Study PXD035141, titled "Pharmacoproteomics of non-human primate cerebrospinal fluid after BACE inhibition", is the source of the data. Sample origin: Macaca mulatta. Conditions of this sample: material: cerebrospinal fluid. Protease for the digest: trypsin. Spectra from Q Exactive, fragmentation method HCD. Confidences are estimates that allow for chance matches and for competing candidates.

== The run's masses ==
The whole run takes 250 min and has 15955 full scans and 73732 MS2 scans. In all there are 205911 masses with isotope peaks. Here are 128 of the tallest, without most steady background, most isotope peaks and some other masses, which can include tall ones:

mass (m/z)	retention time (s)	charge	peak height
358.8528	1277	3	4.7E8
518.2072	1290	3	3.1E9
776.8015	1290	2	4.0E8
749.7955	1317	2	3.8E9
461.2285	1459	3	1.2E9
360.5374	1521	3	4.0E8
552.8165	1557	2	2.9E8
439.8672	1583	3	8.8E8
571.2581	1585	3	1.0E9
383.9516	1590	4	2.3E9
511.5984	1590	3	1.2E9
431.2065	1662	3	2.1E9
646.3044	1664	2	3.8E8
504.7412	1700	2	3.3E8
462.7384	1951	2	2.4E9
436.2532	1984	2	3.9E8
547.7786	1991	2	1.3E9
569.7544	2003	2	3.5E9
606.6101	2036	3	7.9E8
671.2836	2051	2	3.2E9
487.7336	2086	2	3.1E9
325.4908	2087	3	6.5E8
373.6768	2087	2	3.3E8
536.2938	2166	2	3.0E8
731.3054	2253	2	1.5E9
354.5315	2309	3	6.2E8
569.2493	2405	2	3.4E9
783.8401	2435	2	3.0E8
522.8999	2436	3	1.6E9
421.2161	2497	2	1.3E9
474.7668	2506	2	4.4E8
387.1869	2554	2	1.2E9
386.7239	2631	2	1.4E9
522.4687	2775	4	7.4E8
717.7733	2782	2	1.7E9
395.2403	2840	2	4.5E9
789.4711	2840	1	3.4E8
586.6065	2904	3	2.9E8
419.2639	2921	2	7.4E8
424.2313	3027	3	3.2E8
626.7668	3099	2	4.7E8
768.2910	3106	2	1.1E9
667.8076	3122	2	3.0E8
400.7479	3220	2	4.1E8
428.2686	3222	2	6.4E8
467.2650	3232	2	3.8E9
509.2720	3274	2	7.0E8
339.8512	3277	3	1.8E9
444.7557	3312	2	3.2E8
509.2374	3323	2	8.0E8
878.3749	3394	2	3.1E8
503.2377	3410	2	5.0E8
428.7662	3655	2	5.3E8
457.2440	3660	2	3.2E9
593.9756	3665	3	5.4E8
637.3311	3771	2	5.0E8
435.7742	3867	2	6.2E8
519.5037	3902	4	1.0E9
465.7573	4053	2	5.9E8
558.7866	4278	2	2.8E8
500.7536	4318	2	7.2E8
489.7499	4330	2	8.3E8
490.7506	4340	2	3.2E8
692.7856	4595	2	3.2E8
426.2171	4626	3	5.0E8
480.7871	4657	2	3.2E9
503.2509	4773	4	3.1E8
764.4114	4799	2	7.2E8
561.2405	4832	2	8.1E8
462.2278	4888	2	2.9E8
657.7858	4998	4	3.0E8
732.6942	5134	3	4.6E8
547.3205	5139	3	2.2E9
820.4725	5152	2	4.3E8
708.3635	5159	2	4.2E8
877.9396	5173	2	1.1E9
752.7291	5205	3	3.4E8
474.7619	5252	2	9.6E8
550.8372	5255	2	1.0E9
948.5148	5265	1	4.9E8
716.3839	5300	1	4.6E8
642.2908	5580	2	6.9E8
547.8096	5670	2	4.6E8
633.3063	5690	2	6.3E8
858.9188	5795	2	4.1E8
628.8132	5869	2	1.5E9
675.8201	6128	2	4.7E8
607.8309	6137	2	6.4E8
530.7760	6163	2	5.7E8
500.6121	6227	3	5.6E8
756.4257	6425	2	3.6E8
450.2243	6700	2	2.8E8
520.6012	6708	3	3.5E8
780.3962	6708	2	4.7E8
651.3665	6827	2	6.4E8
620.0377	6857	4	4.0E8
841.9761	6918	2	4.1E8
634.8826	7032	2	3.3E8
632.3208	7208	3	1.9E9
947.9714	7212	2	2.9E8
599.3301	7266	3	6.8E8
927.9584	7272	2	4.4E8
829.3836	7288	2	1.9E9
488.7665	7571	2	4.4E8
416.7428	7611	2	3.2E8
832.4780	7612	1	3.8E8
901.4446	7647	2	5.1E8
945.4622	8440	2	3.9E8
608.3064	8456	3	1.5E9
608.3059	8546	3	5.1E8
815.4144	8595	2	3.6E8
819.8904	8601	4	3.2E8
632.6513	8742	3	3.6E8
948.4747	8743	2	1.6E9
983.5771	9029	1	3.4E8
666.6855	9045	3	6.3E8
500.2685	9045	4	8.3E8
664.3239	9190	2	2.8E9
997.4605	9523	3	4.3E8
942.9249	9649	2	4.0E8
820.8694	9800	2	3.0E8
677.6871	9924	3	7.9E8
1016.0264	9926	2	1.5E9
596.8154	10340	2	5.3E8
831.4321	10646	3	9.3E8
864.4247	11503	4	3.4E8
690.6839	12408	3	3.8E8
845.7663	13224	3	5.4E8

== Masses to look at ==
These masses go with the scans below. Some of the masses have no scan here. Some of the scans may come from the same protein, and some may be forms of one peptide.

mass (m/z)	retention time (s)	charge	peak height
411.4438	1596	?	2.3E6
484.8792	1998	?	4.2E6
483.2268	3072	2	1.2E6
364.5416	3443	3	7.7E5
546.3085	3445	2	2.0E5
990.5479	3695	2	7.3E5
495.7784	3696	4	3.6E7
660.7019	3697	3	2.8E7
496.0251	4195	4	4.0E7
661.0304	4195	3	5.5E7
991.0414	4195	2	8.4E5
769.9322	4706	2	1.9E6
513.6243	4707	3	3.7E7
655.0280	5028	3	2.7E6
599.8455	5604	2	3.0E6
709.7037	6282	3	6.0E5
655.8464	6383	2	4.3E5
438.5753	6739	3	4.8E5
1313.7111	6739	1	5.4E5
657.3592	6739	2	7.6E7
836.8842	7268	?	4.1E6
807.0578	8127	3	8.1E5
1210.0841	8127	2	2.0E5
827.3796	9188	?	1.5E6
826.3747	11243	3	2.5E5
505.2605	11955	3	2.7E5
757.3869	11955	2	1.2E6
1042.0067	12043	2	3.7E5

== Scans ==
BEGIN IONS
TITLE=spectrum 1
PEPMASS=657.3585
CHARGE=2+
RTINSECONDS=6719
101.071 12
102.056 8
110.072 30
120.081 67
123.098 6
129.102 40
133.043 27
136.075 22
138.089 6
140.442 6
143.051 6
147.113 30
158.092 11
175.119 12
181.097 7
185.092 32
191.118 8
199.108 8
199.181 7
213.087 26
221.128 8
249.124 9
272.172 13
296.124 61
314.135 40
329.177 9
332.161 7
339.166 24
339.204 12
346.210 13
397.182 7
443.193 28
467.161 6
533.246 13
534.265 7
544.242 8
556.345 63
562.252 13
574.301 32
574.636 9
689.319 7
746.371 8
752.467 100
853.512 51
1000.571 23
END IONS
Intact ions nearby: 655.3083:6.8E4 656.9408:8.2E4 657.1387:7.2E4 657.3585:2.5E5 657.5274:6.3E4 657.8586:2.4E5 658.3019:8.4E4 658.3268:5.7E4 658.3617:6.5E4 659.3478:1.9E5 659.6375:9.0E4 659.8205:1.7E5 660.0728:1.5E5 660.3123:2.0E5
Best candidate: DPTFTPVPIQAK, probability 99%
Protein: Angiotensinogen (AGT, G7MFR4)
Fragment assignments:
147.113	y1
346.210	y3
556.345	y5
752.467	y7
853.512	y8
1000.571	y9
213.087	b2
314.135	b3
562.252	b5
129.102	y1-H2O
296.124	b3-H2O
443.193	b4-H2O
544.242	b5-H2O
185.092	a2
181.097	internal-PT-H2O
199.108	internal-PT
221.128	internal-TF-CO
249.124	internal-TF
339.204	internal-PIQ
101.071	imm Q
120.081	imm F

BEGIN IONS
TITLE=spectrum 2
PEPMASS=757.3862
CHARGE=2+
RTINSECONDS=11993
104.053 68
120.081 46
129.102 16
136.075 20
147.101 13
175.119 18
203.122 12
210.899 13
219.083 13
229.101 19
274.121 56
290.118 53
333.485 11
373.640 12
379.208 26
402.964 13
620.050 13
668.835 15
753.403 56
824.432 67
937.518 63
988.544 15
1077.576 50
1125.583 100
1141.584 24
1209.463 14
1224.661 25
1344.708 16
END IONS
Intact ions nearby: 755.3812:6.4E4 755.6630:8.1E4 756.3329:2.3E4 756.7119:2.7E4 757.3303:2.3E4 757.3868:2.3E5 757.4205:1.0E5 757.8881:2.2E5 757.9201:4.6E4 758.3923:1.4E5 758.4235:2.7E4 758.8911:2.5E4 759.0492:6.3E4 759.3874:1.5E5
Best candidate: AAM(ox)VGMLANFLGFR, probability 95%
Protein: Angiotensinogen (AGT, G7MFR4)
Fragment assignments:
175.119	y1
379.208	y3
753.403	y6
824.432	y7
937.518	y8
1125.583	y10
1224.661	y11
290.118	b3
104.053	imm M
120.081	imm F

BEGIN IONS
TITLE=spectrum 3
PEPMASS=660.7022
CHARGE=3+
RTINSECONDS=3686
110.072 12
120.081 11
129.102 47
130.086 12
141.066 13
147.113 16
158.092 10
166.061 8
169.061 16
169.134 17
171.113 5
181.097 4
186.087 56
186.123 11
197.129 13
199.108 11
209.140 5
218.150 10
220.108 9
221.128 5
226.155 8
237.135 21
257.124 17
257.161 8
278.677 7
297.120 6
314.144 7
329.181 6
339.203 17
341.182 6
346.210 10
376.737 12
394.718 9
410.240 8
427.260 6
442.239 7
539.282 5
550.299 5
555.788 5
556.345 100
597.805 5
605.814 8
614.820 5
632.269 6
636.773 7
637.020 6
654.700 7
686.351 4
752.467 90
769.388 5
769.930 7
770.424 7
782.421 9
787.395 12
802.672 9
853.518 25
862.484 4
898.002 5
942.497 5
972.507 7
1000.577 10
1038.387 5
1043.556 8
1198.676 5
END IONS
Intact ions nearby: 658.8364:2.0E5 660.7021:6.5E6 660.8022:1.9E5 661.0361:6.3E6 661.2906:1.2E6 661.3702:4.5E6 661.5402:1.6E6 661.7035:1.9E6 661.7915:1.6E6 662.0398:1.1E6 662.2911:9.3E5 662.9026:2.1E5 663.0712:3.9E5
Against scan 1, the neutral mass is about 666.38 Da heavier. Shared peaks include scan 1's y1, y3, y5, y7, y8 and y9.
Best candidate: ANAGKPKDPTFTPVPIQAK, probability 99%
Protein: Angiotensinogen (AGT, G7MFR4)
Fragment assignments:
147.113	y1
218.150	y2
346.210	y3
556.345	y5
278.677	y5^2+
752.467	y7
376.737	y7^2+
853.518	y8
427.260	y8^2+
1000.577	y9
1198.676	y11
769.930	y14^2+
862.484	y16^2+
898.002	y17^2+
637.020	y18^3+
186.087	b2
257.124	b3
314.144	b4
442.239	b5
782.421	b8
614.820	b12^2+
129.102	y1-H2O
130.086	y1-NH3
329.181	y3-NH3
169.061	b2-NH3
297.120	b4-NH3
555.788	b11-NH3^2+
605.814	b12-H2O^2+
158.092	a2
654.700	prec-H2O^3+
169.134	internal-PV-CO
171.113	internal-PT-CO
181.097	internal-PT-H2O
186.123	internal-GK
197.129	internal-PV
199.108	internal-PT
226.155	internal-KP
257.161	internal-AGK
339.203	internal-PIQ
341.182	internal-PKD
410.240	internal-PIQA
539.282	internal-PKDPT
686.351	internal-PKDPTF
120.081	imm F

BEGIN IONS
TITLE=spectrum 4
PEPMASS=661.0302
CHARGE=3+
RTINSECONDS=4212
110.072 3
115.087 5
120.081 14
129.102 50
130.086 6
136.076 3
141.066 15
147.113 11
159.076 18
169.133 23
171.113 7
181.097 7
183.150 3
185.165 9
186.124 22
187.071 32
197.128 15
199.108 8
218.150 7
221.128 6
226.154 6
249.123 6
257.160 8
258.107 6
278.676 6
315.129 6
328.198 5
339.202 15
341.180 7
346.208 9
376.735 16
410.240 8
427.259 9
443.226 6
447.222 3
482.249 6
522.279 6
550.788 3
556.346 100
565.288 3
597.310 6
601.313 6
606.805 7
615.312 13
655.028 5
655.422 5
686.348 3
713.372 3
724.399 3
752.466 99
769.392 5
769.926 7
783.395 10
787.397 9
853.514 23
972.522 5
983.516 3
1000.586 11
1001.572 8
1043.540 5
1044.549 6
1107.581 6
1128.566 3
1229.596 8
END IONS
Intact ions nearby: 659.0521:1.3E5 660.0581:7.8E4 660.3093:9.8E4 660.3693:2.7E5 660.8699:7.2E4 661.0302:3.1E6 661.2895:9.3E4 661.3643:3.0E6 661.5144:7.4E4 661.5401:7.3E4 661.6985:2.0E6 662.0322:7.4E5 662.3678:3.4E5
Against scan 3, the neutral mass is about 0.98 Da heavier. The peaks in common include that scan's y5, y5^2+, y7, y7^2+, y8, y8^2+, y9 and y14^2+. Moved by the same mass: that scan's b2 to 187.071, b3 to 258.107, b4 to 315.129, b5 to 443.226, b8 to 783.395.
Best candidate: AN(deam)AGKPKDPTFTPVPIQAK, probability 98%
Protein: Angiotensinogen (AGT, G7MFR4)
Fragment assignments:
147.113	y1
218.150	y2
346.208	y3
556.346	y5
278.676	y5^2+
752.466	y7
376.735	y7^2+
853.514	y8
427.259	y8^2+
1000.586	y9
769.926	y14^2+
187.071	b2
258.107	b3
315.129	b4
443.226	b5
783.395	b8
1128.566	b11
615.312	b12^2+
713.372	b14^2+
129.102	y1-H2O
130.086	y1-NH3
328.198	y3-H2O
482.249	b10-H2O^2+
606.805	b12-NH3^2+
159.076	a2
655.028	prec-H2O^3+
169.133	internal-PV-CO
171.113	internal-PT-CO
181.097	internal-PT-H2O
186.124	internal-GK
197.128	internal-PV
199.108	internal-PT
221.128	internal-TF-CO
226.154	internal-KP
249.123	internal-TF
257.160	internal-AGK
339.202	internal-PIQ
341.180	internal-PKD
410.240	internal-PIQA
447.222	internal-PTFT
686.348	internal-PKDPTF
120.081	imm F

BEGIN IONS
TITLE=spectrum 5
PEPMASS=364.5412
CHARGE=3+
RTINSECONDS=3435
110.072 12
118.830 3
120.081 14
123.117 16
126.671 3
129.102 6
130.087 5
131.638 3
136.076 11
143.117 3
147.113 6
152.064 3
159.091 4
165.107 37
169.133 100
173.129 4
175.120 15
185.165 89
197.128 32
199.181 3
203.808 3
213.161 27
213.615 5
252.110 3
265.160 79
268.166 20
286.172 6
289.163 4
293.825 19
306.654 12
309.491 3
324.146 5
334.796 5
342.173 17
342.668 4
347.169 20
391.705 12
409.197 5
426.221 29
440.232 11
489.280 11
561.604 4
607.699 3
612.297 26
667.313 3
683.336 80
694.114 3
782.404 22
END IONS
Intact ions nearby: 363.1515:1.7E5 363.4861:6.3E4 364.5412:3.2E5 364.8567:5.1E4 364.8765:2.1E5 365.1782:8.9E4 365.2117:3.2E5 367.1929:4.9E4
Best candidate: VLPVAWHNR, probability 99%
Protein: Lactadherin isoform a (MFGE8, G7MYS0)
Fragment assignments:
175.120	y1
289.163	y2
426.221	y3
213.615	y3^2+
612.297	y4
306.654	y4^2+
683.336	y5
342.173	y5^2+
782.404	y6
391.705	y6^2+
440.232	y7^2+
293.825	y7^3+
213.161	b2
409.197	y3-NH3
185.165	a2
169.133	internal-PV-CO
197.128	internal-PV
252.110	internal-HN
268.166	internal-PVA
324.146	internal-WH
110.072	imm H
159.091	imm W

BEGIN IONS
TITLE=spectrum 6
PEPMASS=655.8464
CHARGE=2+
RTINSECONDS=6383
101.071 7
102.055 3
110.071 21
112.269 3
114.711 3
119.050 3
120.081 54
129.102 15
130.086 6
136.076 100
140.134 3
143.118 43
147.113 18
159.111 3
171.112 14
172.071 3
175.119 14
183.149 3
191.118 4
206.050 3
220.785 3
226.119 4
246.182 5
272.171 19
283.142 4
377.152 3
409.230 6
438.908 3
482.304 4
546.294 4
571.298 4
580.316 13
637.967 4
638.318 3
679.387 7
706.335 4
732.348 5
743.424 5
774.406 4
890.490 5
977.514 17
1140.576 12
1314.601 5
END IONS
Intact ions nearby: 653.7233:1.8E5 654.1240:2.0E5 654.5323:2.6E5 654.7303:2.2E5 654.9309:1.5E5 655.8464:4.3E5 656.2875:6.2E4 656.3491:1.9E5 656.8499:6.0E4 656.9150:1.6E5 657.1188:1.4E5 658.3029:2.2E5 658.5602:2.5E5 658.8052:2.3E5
Best candidate: GIYSFNFHVVK, probability 99%
Protein: Cerebellin 1 (CBLN1, F6Z8Z1)
Fragment assignments:
147.113	y1
246.182	y2
482.304	y4
743.424	y6
890.490	y7
977.514	y8
1140.576	y9
171.112	b2
129.102	y1-H2O
130.086	y1-NH3
143.118	a2
110.071	imm H
120.081	imm F
136.076	imm Y

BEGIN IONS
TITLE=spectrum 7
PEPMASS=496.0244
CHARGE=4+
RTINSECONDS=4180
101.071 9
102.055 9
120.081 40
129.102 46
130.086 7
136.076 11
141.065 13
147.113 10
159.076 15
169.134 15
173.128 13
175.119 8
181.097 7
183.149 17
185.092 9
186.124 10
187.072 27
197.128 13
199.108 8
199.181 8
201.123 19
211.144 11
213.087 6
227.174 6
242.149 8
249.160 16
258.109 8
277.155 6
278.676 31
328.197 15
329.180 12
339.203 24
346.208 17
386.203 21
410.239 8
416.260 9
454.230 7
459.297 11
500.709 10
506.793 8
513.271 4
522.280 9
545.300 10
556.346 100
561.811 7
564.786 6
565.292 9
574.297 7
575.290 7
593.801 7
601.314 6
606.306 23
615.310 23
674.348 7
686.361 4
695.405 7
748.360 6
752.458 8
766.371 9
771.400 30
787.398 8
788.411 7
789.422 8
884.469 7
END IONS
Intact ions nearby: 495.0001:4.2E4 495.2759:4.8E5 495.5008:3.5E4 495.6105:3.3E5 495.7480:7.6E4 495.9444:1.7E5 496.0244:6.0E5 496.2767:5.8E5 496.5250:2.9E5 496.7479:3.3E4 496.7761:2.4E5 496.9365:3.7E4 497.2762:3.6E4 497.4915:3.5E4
The same neutral mass as scan 4, at another charge. Shared peaks include scan 4's b2, b3, b12^2+, y1, y3, y5, y5^2+ and y7.
Best candidate: AN(deam)AGKPKDPTFTPVPIQAK, probability 90%
Protein: Angiotensinogen (AGT, G7MFR4)
Fragment assignments:
147.113	y1
346.208	y3
459.297	y4
556.346	y5
278.676	y5^2+
752.458	y7
187.072	b2
258.109	b3
564.786	b11^2+
615.310	b12^2+
129.102	y1-H2O
130.086	y1-NH3
201.123	y2-NH3
328.197	y3-H2O
329.180	y3-NH3
766.371	b8-NH3
606.306	b12-H2O^2+
159.076	a2
169.134	internal-PV-CO
181.097	internal-PT-H2O
183.149	internal-PI-CO
185.092	internal-DP-CO
186.124	internal-GK
197.128	internal-PV
199.108	internal-PT
211.144	internal-PI
213.087	internal-DP
242.149	internal-IQ
339.203	internal-PIQ
410.239	internal-PIQA
101.071	imm Q
120.081	imm F

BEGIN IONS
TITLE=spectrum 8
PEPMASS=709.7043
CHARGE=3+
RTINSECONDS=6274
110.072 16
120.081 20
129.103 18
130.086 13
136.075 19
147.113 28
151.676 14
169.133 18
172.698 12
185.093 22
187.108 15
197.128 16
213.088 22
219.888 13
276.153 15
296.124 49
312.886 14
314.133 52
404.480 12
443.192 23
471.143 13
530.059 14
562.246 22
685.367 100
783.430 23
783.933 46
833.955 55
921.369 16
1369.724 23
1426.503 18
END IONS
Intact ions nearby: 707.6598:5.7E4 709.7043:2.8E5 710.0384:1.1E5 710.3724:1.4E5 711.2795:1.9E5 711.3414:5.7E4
Best candidate: DPTFTPVPIQAK(cam)TSPVDEK, probability 30%
Protein: Angiotensinogen (AGT, G7MFR4), if the peptide is right
Fragment assignments:
147.113	y1
276.153	y2
1369.724	y12
685.367	y12^2+
783.430	y14^2+
833.955	y15^2+
213.088	b2
314.133	b3
562.246	b5
129.103	y1-H2O
130.086	y1-NH3
296.124	b3-H2O
443.192	b4-H2O
185.093	a2
169.133	internal-PV-CO
197.128	internal-PV
120.081	imm F

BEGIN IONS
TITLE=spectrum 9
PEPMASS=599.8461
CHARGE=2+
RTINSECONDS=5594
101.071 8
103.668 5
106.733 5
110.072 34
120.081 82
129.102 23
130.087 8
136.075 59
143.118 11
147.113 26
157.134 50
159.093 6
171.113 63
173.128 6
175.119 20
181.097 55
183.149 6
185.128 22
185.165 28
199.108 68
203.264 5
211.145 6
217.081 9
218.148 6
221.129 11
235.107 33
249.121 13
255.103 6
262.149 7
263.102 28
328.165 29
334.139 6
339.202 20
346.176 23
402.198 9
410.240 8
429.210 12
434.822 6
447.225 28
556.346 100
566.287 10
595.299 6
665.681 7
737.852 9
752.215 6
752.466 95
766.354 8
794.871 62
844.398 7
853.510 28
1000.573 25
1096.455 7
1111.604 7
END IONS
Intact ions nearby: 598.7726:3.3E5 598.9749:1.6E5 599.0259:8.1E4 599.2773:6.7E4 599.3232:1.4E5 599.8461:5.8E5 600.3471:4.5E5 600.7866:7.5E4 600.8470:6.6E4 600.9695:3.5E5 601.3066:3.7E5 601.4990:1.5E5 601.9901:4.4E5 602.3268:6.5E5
Compared with scan 1, the neutral mass is about 115.02 Da lighter. The peaks in common include scan 1's y1, y5, y7 and y8. Moved by the same mass: that scan's b3 to 199.108 (b2 here), b5 to 447.225 (b4 here).
Best candidate: PTFTPVPIQAK, probability 99%
Protein: Angiotensinogen (AGT, G7MFR4)
Fragment assignments:
147.113	y1
218.148	y2
556.346	y5
752.466	y7
853.510	y8
199.108	b2
346.176	b3
447.225	b4
129.102	y1-H2O
130.087	y1-NH3
181.097	b2-H2O
328.165	b3-H2O
429.210	b4-H2O
171.113	a2
183.149	internal-PI-CO
211.145	internal-PI
221.129	internal-TF-CO
249.121	internal-TF
339.202	internal-PIQ
410.240	internal-PIQA
101.071	imm Q
120.081	imm F

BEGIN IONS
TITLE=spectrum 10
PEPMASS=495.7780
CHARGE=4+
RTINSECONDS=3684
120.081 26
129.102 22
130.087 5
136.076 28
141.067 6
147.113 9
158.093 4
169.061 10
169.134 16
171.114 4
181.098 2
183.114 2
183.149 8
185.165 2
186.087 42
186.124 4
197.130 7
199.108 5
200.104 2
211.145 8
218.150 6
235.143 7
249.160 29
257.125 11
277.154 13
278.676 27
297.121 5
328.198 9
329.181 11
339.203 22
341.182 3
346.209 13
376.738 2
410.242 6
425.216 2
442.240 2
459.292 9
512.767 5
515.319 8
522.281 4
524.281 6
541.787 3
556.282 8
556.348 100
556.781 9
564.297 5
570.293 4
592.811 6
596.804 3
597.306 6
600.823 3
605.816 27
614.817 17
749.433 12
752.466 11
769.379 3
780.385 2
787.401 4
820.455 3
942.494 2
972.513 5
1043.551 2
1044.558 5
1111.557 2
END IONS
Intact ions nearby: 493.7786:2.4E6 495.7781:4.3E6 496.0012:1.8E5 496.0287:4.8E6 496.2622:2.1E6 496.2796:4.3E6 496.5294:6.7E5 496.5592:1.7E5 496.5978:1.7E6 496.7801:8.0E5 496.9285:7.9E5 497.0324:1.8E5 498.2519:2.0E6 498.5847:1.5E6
The same neutral mass as scan 3, in a different charge state and at about the same time. Recurring here: that scan's b12^2+, y1, y2, y3, y5, y5^2+, y7 and y7^2+.
Best candidate: ANAGKPKDPTFTPVPIQAK, probability 99%
Protein: Angiotensinogen (AGT, G7MFR4)
Fragment assignments:
147.113	y1
218.150	y2
346.209	y3
459.292	y4
556.348	y5
278.676	y5^2+
752.466	y7
376.738	y7^2+
186.087	b2
257.125	b3
442.240	b5
564.297	b11^2+
614.817	b12^2+
129.102	y1-H2O
130.087	y1-NH3
328.198	y3-H2O
329.181	y3-NH3
169.061	b2-NH3
297.121	b4-NH3
425.216	b5-NH3
605.816	b12-H2O^2+
158.093	a2
169.134	internal-PV-CO
171.114	internal-PT-CO
181.098	internal-PT-H2O
183.149	internal-PI-CO
186.124	internal-GK
197.130	internal-PV
199.108	internal-PT
200.104	internal-QA
211.145	internal-PI
339.203	internal-PIQ
341.182	internal-PKD
410.242	internal-PIQA
120.081	imm F

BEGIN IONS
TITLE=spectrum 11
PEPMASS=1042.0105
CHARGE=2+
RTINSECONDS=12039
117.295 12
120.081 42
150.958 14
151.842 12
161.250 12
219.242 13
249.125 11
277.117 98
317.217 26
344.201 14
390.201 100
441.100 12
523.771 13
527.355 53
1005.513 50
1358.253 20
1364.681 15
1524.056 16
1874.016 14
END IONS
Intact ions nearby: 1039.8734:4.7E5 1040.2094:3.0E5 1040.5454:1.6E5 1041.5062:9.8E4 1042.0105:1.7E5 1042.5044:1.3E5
Best candidate: FELLGC(cam)ELDGC(cam)FNPLGLK via the M+1 peak, probability 90%
Protein: Lactadherin isoform a (MFGE8, G7MYS0)
Fragment assignments:
317.217	y3
527.355	y5
1005.513	y9
277.117	b2
390.201	b3
249.125	a2
120.081	imm F

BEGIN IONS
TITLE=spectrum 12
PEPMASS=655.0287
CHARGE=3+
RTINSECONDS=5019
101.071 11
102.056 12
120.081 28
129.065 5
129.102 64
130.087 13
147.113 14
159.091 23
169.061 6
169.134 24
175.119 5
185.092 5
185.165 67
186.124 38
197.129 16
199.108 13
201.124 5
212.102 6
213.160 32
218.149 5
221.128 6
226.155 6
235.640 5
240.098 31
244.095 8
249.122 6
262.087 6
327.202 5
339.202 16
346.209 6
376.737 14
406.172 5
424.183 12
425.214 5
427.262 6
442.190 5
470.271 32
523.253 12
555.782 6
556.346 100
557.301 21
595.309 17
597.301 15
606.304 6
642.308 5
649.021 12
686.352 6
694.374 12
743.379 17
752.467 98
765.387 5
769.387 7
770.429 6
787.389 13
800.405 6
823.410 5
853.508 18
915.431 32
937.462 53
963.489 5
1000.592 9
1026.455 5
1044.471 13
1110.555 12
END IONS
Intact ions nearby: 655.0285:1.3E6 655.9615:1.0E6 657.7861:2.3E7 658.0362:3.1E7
Relative to scan 10, the neutral mass is about 17.02 Da lighter. The peaks in common include that scan's y1, y2, y3, y5, y7 and y7^2+. Moved by the same mass, divided by the ion's charge: that scan's b5 to 425.214, b11^2+ to 555.782, b12^2+ to 606.304.
Best candidate: AN(-nh3)AGKPKDPTFTPVPIQAK, probability 70%
Protein: Angiotensinogen (AGT, G7MFR4), if the peptide is right
Fragment assignments:
147.113	y1
218.149	y2
346.209	y3
556.346	y5
752.467	y7
376.737	y7^2+
853.508	y8
427.262	y8^2+
169.061	b2
240.098	b3
425.214	b5
765.387	b8
963.489	b10
1110.555	b11
555.782	b11^2+
606.304	b12^2+
129.102	y1-H2O
130.087	y1-NH3
201.124	y2-NH3
597.301	b12-H2O^2+
212.102	a3
649.021	prec-H2O^3+
339.202	internal-PIQ
686.352	internal-PKDPTF
101.071	imm Q
120.081	imm F

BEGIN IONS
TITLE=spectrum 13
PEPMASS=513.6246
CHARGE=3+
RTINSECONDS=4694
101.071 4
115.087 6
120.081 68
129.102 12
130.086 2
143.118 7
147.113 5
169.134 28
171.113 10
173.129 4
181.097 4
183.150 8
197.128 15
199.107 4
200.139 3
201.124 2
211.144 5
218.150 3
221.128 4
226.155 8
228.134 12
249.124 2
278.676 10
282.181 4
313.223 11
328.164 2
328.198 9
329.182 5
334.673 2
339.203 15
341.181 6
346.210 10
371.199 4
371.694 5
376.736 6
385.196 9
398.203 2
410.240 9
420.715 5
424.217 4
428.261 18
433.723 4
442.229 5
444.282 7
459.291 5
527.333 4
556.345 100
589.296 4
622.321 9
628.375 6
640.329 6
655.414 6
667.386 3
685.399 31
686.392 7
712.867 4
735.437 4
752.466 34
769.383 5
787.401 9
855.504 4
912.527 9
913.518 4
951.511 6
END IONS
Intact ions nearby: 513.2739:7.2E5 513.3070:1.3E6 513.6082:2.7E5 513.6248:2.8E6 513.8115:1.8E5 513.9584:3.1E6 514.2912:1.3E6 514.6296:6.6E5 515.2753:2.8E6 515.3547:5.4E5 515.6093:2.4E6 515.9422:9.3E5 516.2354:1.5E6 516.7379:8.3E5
Relative to scan 1, this peptide measures about 225.15 Da heavier. Shared peaks include that scan's y1, y3, y5 and y7. Moved by the same mass: scan 1's b5 to 787.401 (b7 here).
Best candidate: PKDPTFTPVPIQAK, probability 90%; alternatively PKDPTTFPVPIQAK, probability 5%
The peaks leave doubt about the order of one residue pair.
Protein: Angiotensinogen (AGT, G7MFR4)
Fragment assignments for the first candidate:
147.113	y1
218.150	y2
346.210	y3
459.291	y4
556.345	y5
278.676	y5^2+
655.414	y6
752.466	y7
376.736	y7^2+
226.155	b2
341.181	b3
787.401	b7
129.102	y1-H2O
130.086	y1-NH3
200.139	y2-H2O
201.124	y2-NH3
328.198	y3-H2O
329.182	y3-NH3
735.437	y7-NH3
334.673	b6-H2O^2+
769.383	b7-H2O
385.196	b7-H2O^2+
433.723	b8-H2O^2+
169.134	internal-PV-CO
171.113	internal-PT-CO
181.097	internal-PT-H2O
183.150	internal-PI-CO
197.128	internal-PV
199.107	internal-PT
211.144	internal-PI
221.128	internal-TF-CO
249.124	internal-TF
339.203	internal-PIQ
410.240	internal-PIQA
442.229	internal-KDPT
101.071	imm Q
120.081	imm F

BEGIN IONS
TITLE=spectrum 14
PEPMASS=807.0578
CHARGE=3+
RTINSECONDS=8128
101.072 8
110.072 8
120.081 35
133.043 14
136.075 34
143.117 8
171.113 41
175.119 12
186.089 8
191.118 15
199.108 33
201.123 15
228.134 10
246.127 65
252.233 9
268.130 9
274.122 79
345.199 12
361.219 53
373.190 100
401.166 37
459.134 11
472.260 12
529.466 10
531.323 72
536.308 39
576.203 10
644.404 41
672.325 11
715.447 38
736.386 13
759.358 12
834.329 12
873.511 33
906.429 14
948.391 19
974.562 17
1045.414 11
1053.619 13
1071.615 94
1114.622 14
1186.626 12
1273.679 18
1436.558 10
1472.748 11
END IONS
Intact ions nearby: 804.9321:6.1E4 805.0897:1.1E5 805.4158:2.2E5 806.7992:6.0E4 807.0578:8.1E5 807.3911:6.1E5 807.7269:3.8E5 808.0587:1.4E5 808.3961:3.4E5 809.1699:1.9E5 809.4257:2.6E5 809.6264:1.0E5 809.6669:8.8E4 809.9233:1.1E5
Best candidate: C(cam)LVVC(cam)DSNPTSDPTGTALGISVR, probability 99%
Protein: Cerebellin 1 (CBLN1, F6Z8Z1)
Fragment assignments:
175.119	y1
361.219	y3
531.323	y5
644.404	y6
715.447	y7
873.511	y9
974.562	y10
1071.615	y11
536.308	y11^2+
1186.626	y12
1273.679	y13
736.386	y15^2+
274.122	b2
373.190	b3
472.260	b4
948.391	b8
1053.619	y11-H2O
133.043	a1
246.127	a2
345.199	a3
143.117	internal-LG-CO
171.113	internal-LG
199.108	internal-PT
201.123	internal-IS
401.166	internal-PTSD

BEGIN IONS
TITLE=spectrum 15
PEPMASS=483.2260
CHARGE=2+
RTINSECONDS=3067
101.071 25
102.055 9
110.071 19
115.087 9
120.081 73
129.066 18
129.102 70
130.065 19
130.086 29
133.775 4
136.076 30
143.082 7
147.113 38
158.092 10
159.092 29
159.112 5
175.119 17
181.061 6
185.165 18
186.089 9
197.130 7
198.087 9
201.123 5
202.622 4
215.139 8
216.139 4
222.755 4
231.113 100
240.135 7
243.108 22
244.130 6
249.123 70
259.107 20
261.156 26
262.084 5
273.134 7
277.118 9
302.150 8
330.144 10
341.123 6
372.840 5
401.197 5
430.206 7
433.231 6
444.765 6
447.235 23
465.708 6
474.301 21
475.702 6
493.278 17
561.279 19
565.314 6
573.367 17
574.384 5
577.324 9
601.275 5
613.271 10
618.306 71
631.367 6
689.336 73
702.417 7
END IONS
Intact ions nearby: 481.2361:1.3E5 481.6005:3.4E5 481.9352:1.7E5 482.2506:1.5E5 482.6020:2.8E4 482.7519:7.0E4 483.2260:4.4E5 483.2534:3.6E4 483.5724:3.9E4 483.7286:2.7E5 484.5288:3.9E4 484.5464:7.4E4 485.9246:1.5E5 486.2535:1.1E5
Best candidate: EFAGNWNK, probability 99%
Protein: Lactadherin isoform a (MFGE8, G7MYS0)
Fragment assignments:
147.113	y1
261.156	y2
447.235	y3
561.279	y4
618.306	y5
689.336	y6
277.118	b2
129.102	y1-H2O
130.086	y1-NH3
244.130	y2-NH3
430.206	y3-NH3
601.275	y5-NH3
259.107	b2-H2O
330.144	b3-H2O
102.055	a1
249.123	a2
101.071	internal-AG-CO
129.066	internal-AG
243.108	internal-AGN
120.081	imm F
159.092	imm W

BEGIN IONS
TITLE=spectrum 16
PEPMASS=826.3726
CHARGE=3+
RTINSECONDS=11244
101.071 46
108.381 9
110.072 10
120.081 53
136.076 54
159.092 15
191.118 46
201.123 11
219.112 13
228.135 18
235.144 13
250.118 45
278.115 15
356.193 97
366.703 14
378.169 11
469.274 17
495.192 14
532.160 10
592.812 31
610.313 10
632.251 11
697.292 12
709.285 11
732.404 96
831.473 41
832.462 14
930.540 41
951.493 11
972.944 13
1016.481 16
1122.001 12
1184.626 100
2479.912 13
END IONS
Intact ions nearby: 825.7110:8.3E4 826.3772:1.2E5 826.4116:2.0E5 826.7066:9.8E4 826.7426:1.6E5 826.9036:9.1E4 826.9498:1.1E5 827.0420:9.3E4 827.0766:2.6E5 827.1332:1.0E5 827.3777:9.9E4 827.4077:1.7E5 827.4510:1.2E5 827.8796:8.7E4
Best candidate: VAYSNDSANWTEYQDPRTGSSK via the M+1 peak, probability 55%
Protein: Lactadherin isoform a (MFGE8, G7MYS0), if the peptide is right
Fragment assignments:
732.404	y7
366.703	y7^2+
1122.001	b20^2+
101.071	imm Q
136.076	imm Y
159.092	imm W

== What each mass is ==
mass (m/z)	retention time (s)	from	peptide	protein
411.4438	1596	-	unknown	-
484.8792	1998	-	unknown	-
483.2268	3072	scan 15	EFAGNWNK	MFGE8
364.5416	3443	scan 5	VLPVAWHNR	MFGE8
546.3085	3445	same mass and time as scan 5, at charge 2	VLPVAWHNR	MFGE8
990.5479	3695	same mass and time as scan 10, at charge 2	ANAGKPKDPTFTPVPIQAK	AGT
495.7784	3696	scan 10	ANAGKPKDPTFTPVPIQAK	AGT
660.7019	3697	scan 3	ANAGKPKDPTFTPVPIQAK	AGT
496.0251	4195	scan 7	AN(deam)AGKPKDPTFTPVPIQAK	AGT
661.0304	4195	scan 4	AN(deam)AGKPKDPTFTPVPIQAK	AGT
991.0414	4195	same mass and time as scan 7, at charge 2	AN(deam)AGKPKDPTFTPVPIQAK	AGT
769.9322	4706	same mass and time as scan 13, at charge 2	PKDPTFTPVPIQAK	AGT
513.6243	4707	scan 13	PKDPTFTPVPIQAK	AGT
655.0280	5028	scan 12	AN(-nh3)AGKPKDPTFTPVPIQAK (uncertain)	AGT, if the peptide is right
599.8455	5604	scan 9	PTFTPVPIQAK	AGT
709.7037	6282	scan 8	DPTFTPVPIQAK(cam)TSPVDEK (only a guess)	AGT, if the peptide is right
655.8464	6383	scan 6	GIYSFNFHVVK	CBLN1
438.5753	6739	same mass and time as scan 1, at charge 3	DPTFTPVPIQAK	AGT
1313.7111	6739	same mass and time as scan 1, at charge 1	DPTFTPVPIQAK	AGT
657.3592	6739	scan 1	DPTFTPVPIQAK	AGT
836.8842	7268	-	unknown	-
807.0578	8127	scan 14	C(cam)LVVC(cam)DSNPTSDPTGTALGISVR	CBLN1
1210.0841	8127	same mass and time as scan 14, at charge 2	C(cam)LVVC(cam)DSNPTSDPTGTALGISVR	CBLN1
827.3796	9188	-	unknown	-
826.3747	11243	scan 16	VAYSNDSANWTEYQDPRTGSSK via the M+1 peak (uncertain)	MFGE8, if the peptide is right
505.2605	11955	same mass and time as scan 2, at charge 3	AAM(ox)VGMLANFLGFR	AGT
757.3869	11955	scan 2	AAM(ox)VGMLANFLGFR	AGT
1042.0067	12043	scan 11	FELLGC(cam)ELDGC(cam)FNPLGLK via the M+1 peak	MFGE8

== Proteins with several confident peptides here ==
- Scans 1, 2, 3, 4, 7, 9, 10 and 13: 5 peptides of Angiotensinogen (AGT, G7MFR4). These scans cover residues 57-75 and 103-116 of its 485 residues. Scans 8 and 12 may belong here too.
- Scans 5, 11 and 15: 3 peptides of Lactadherin isoform a (MFGE8, G7MYS0). These scans cover residues 181-188, 220-237 and 369-377 of its 387 residues. Scan 16 may belong here too.
- Scans 6 and 14: 2 peptides of Cerebellin 1 (CBLN1, F6Z8Z1). These scans cover residues 34-56 and 110-120 of its 193 residues.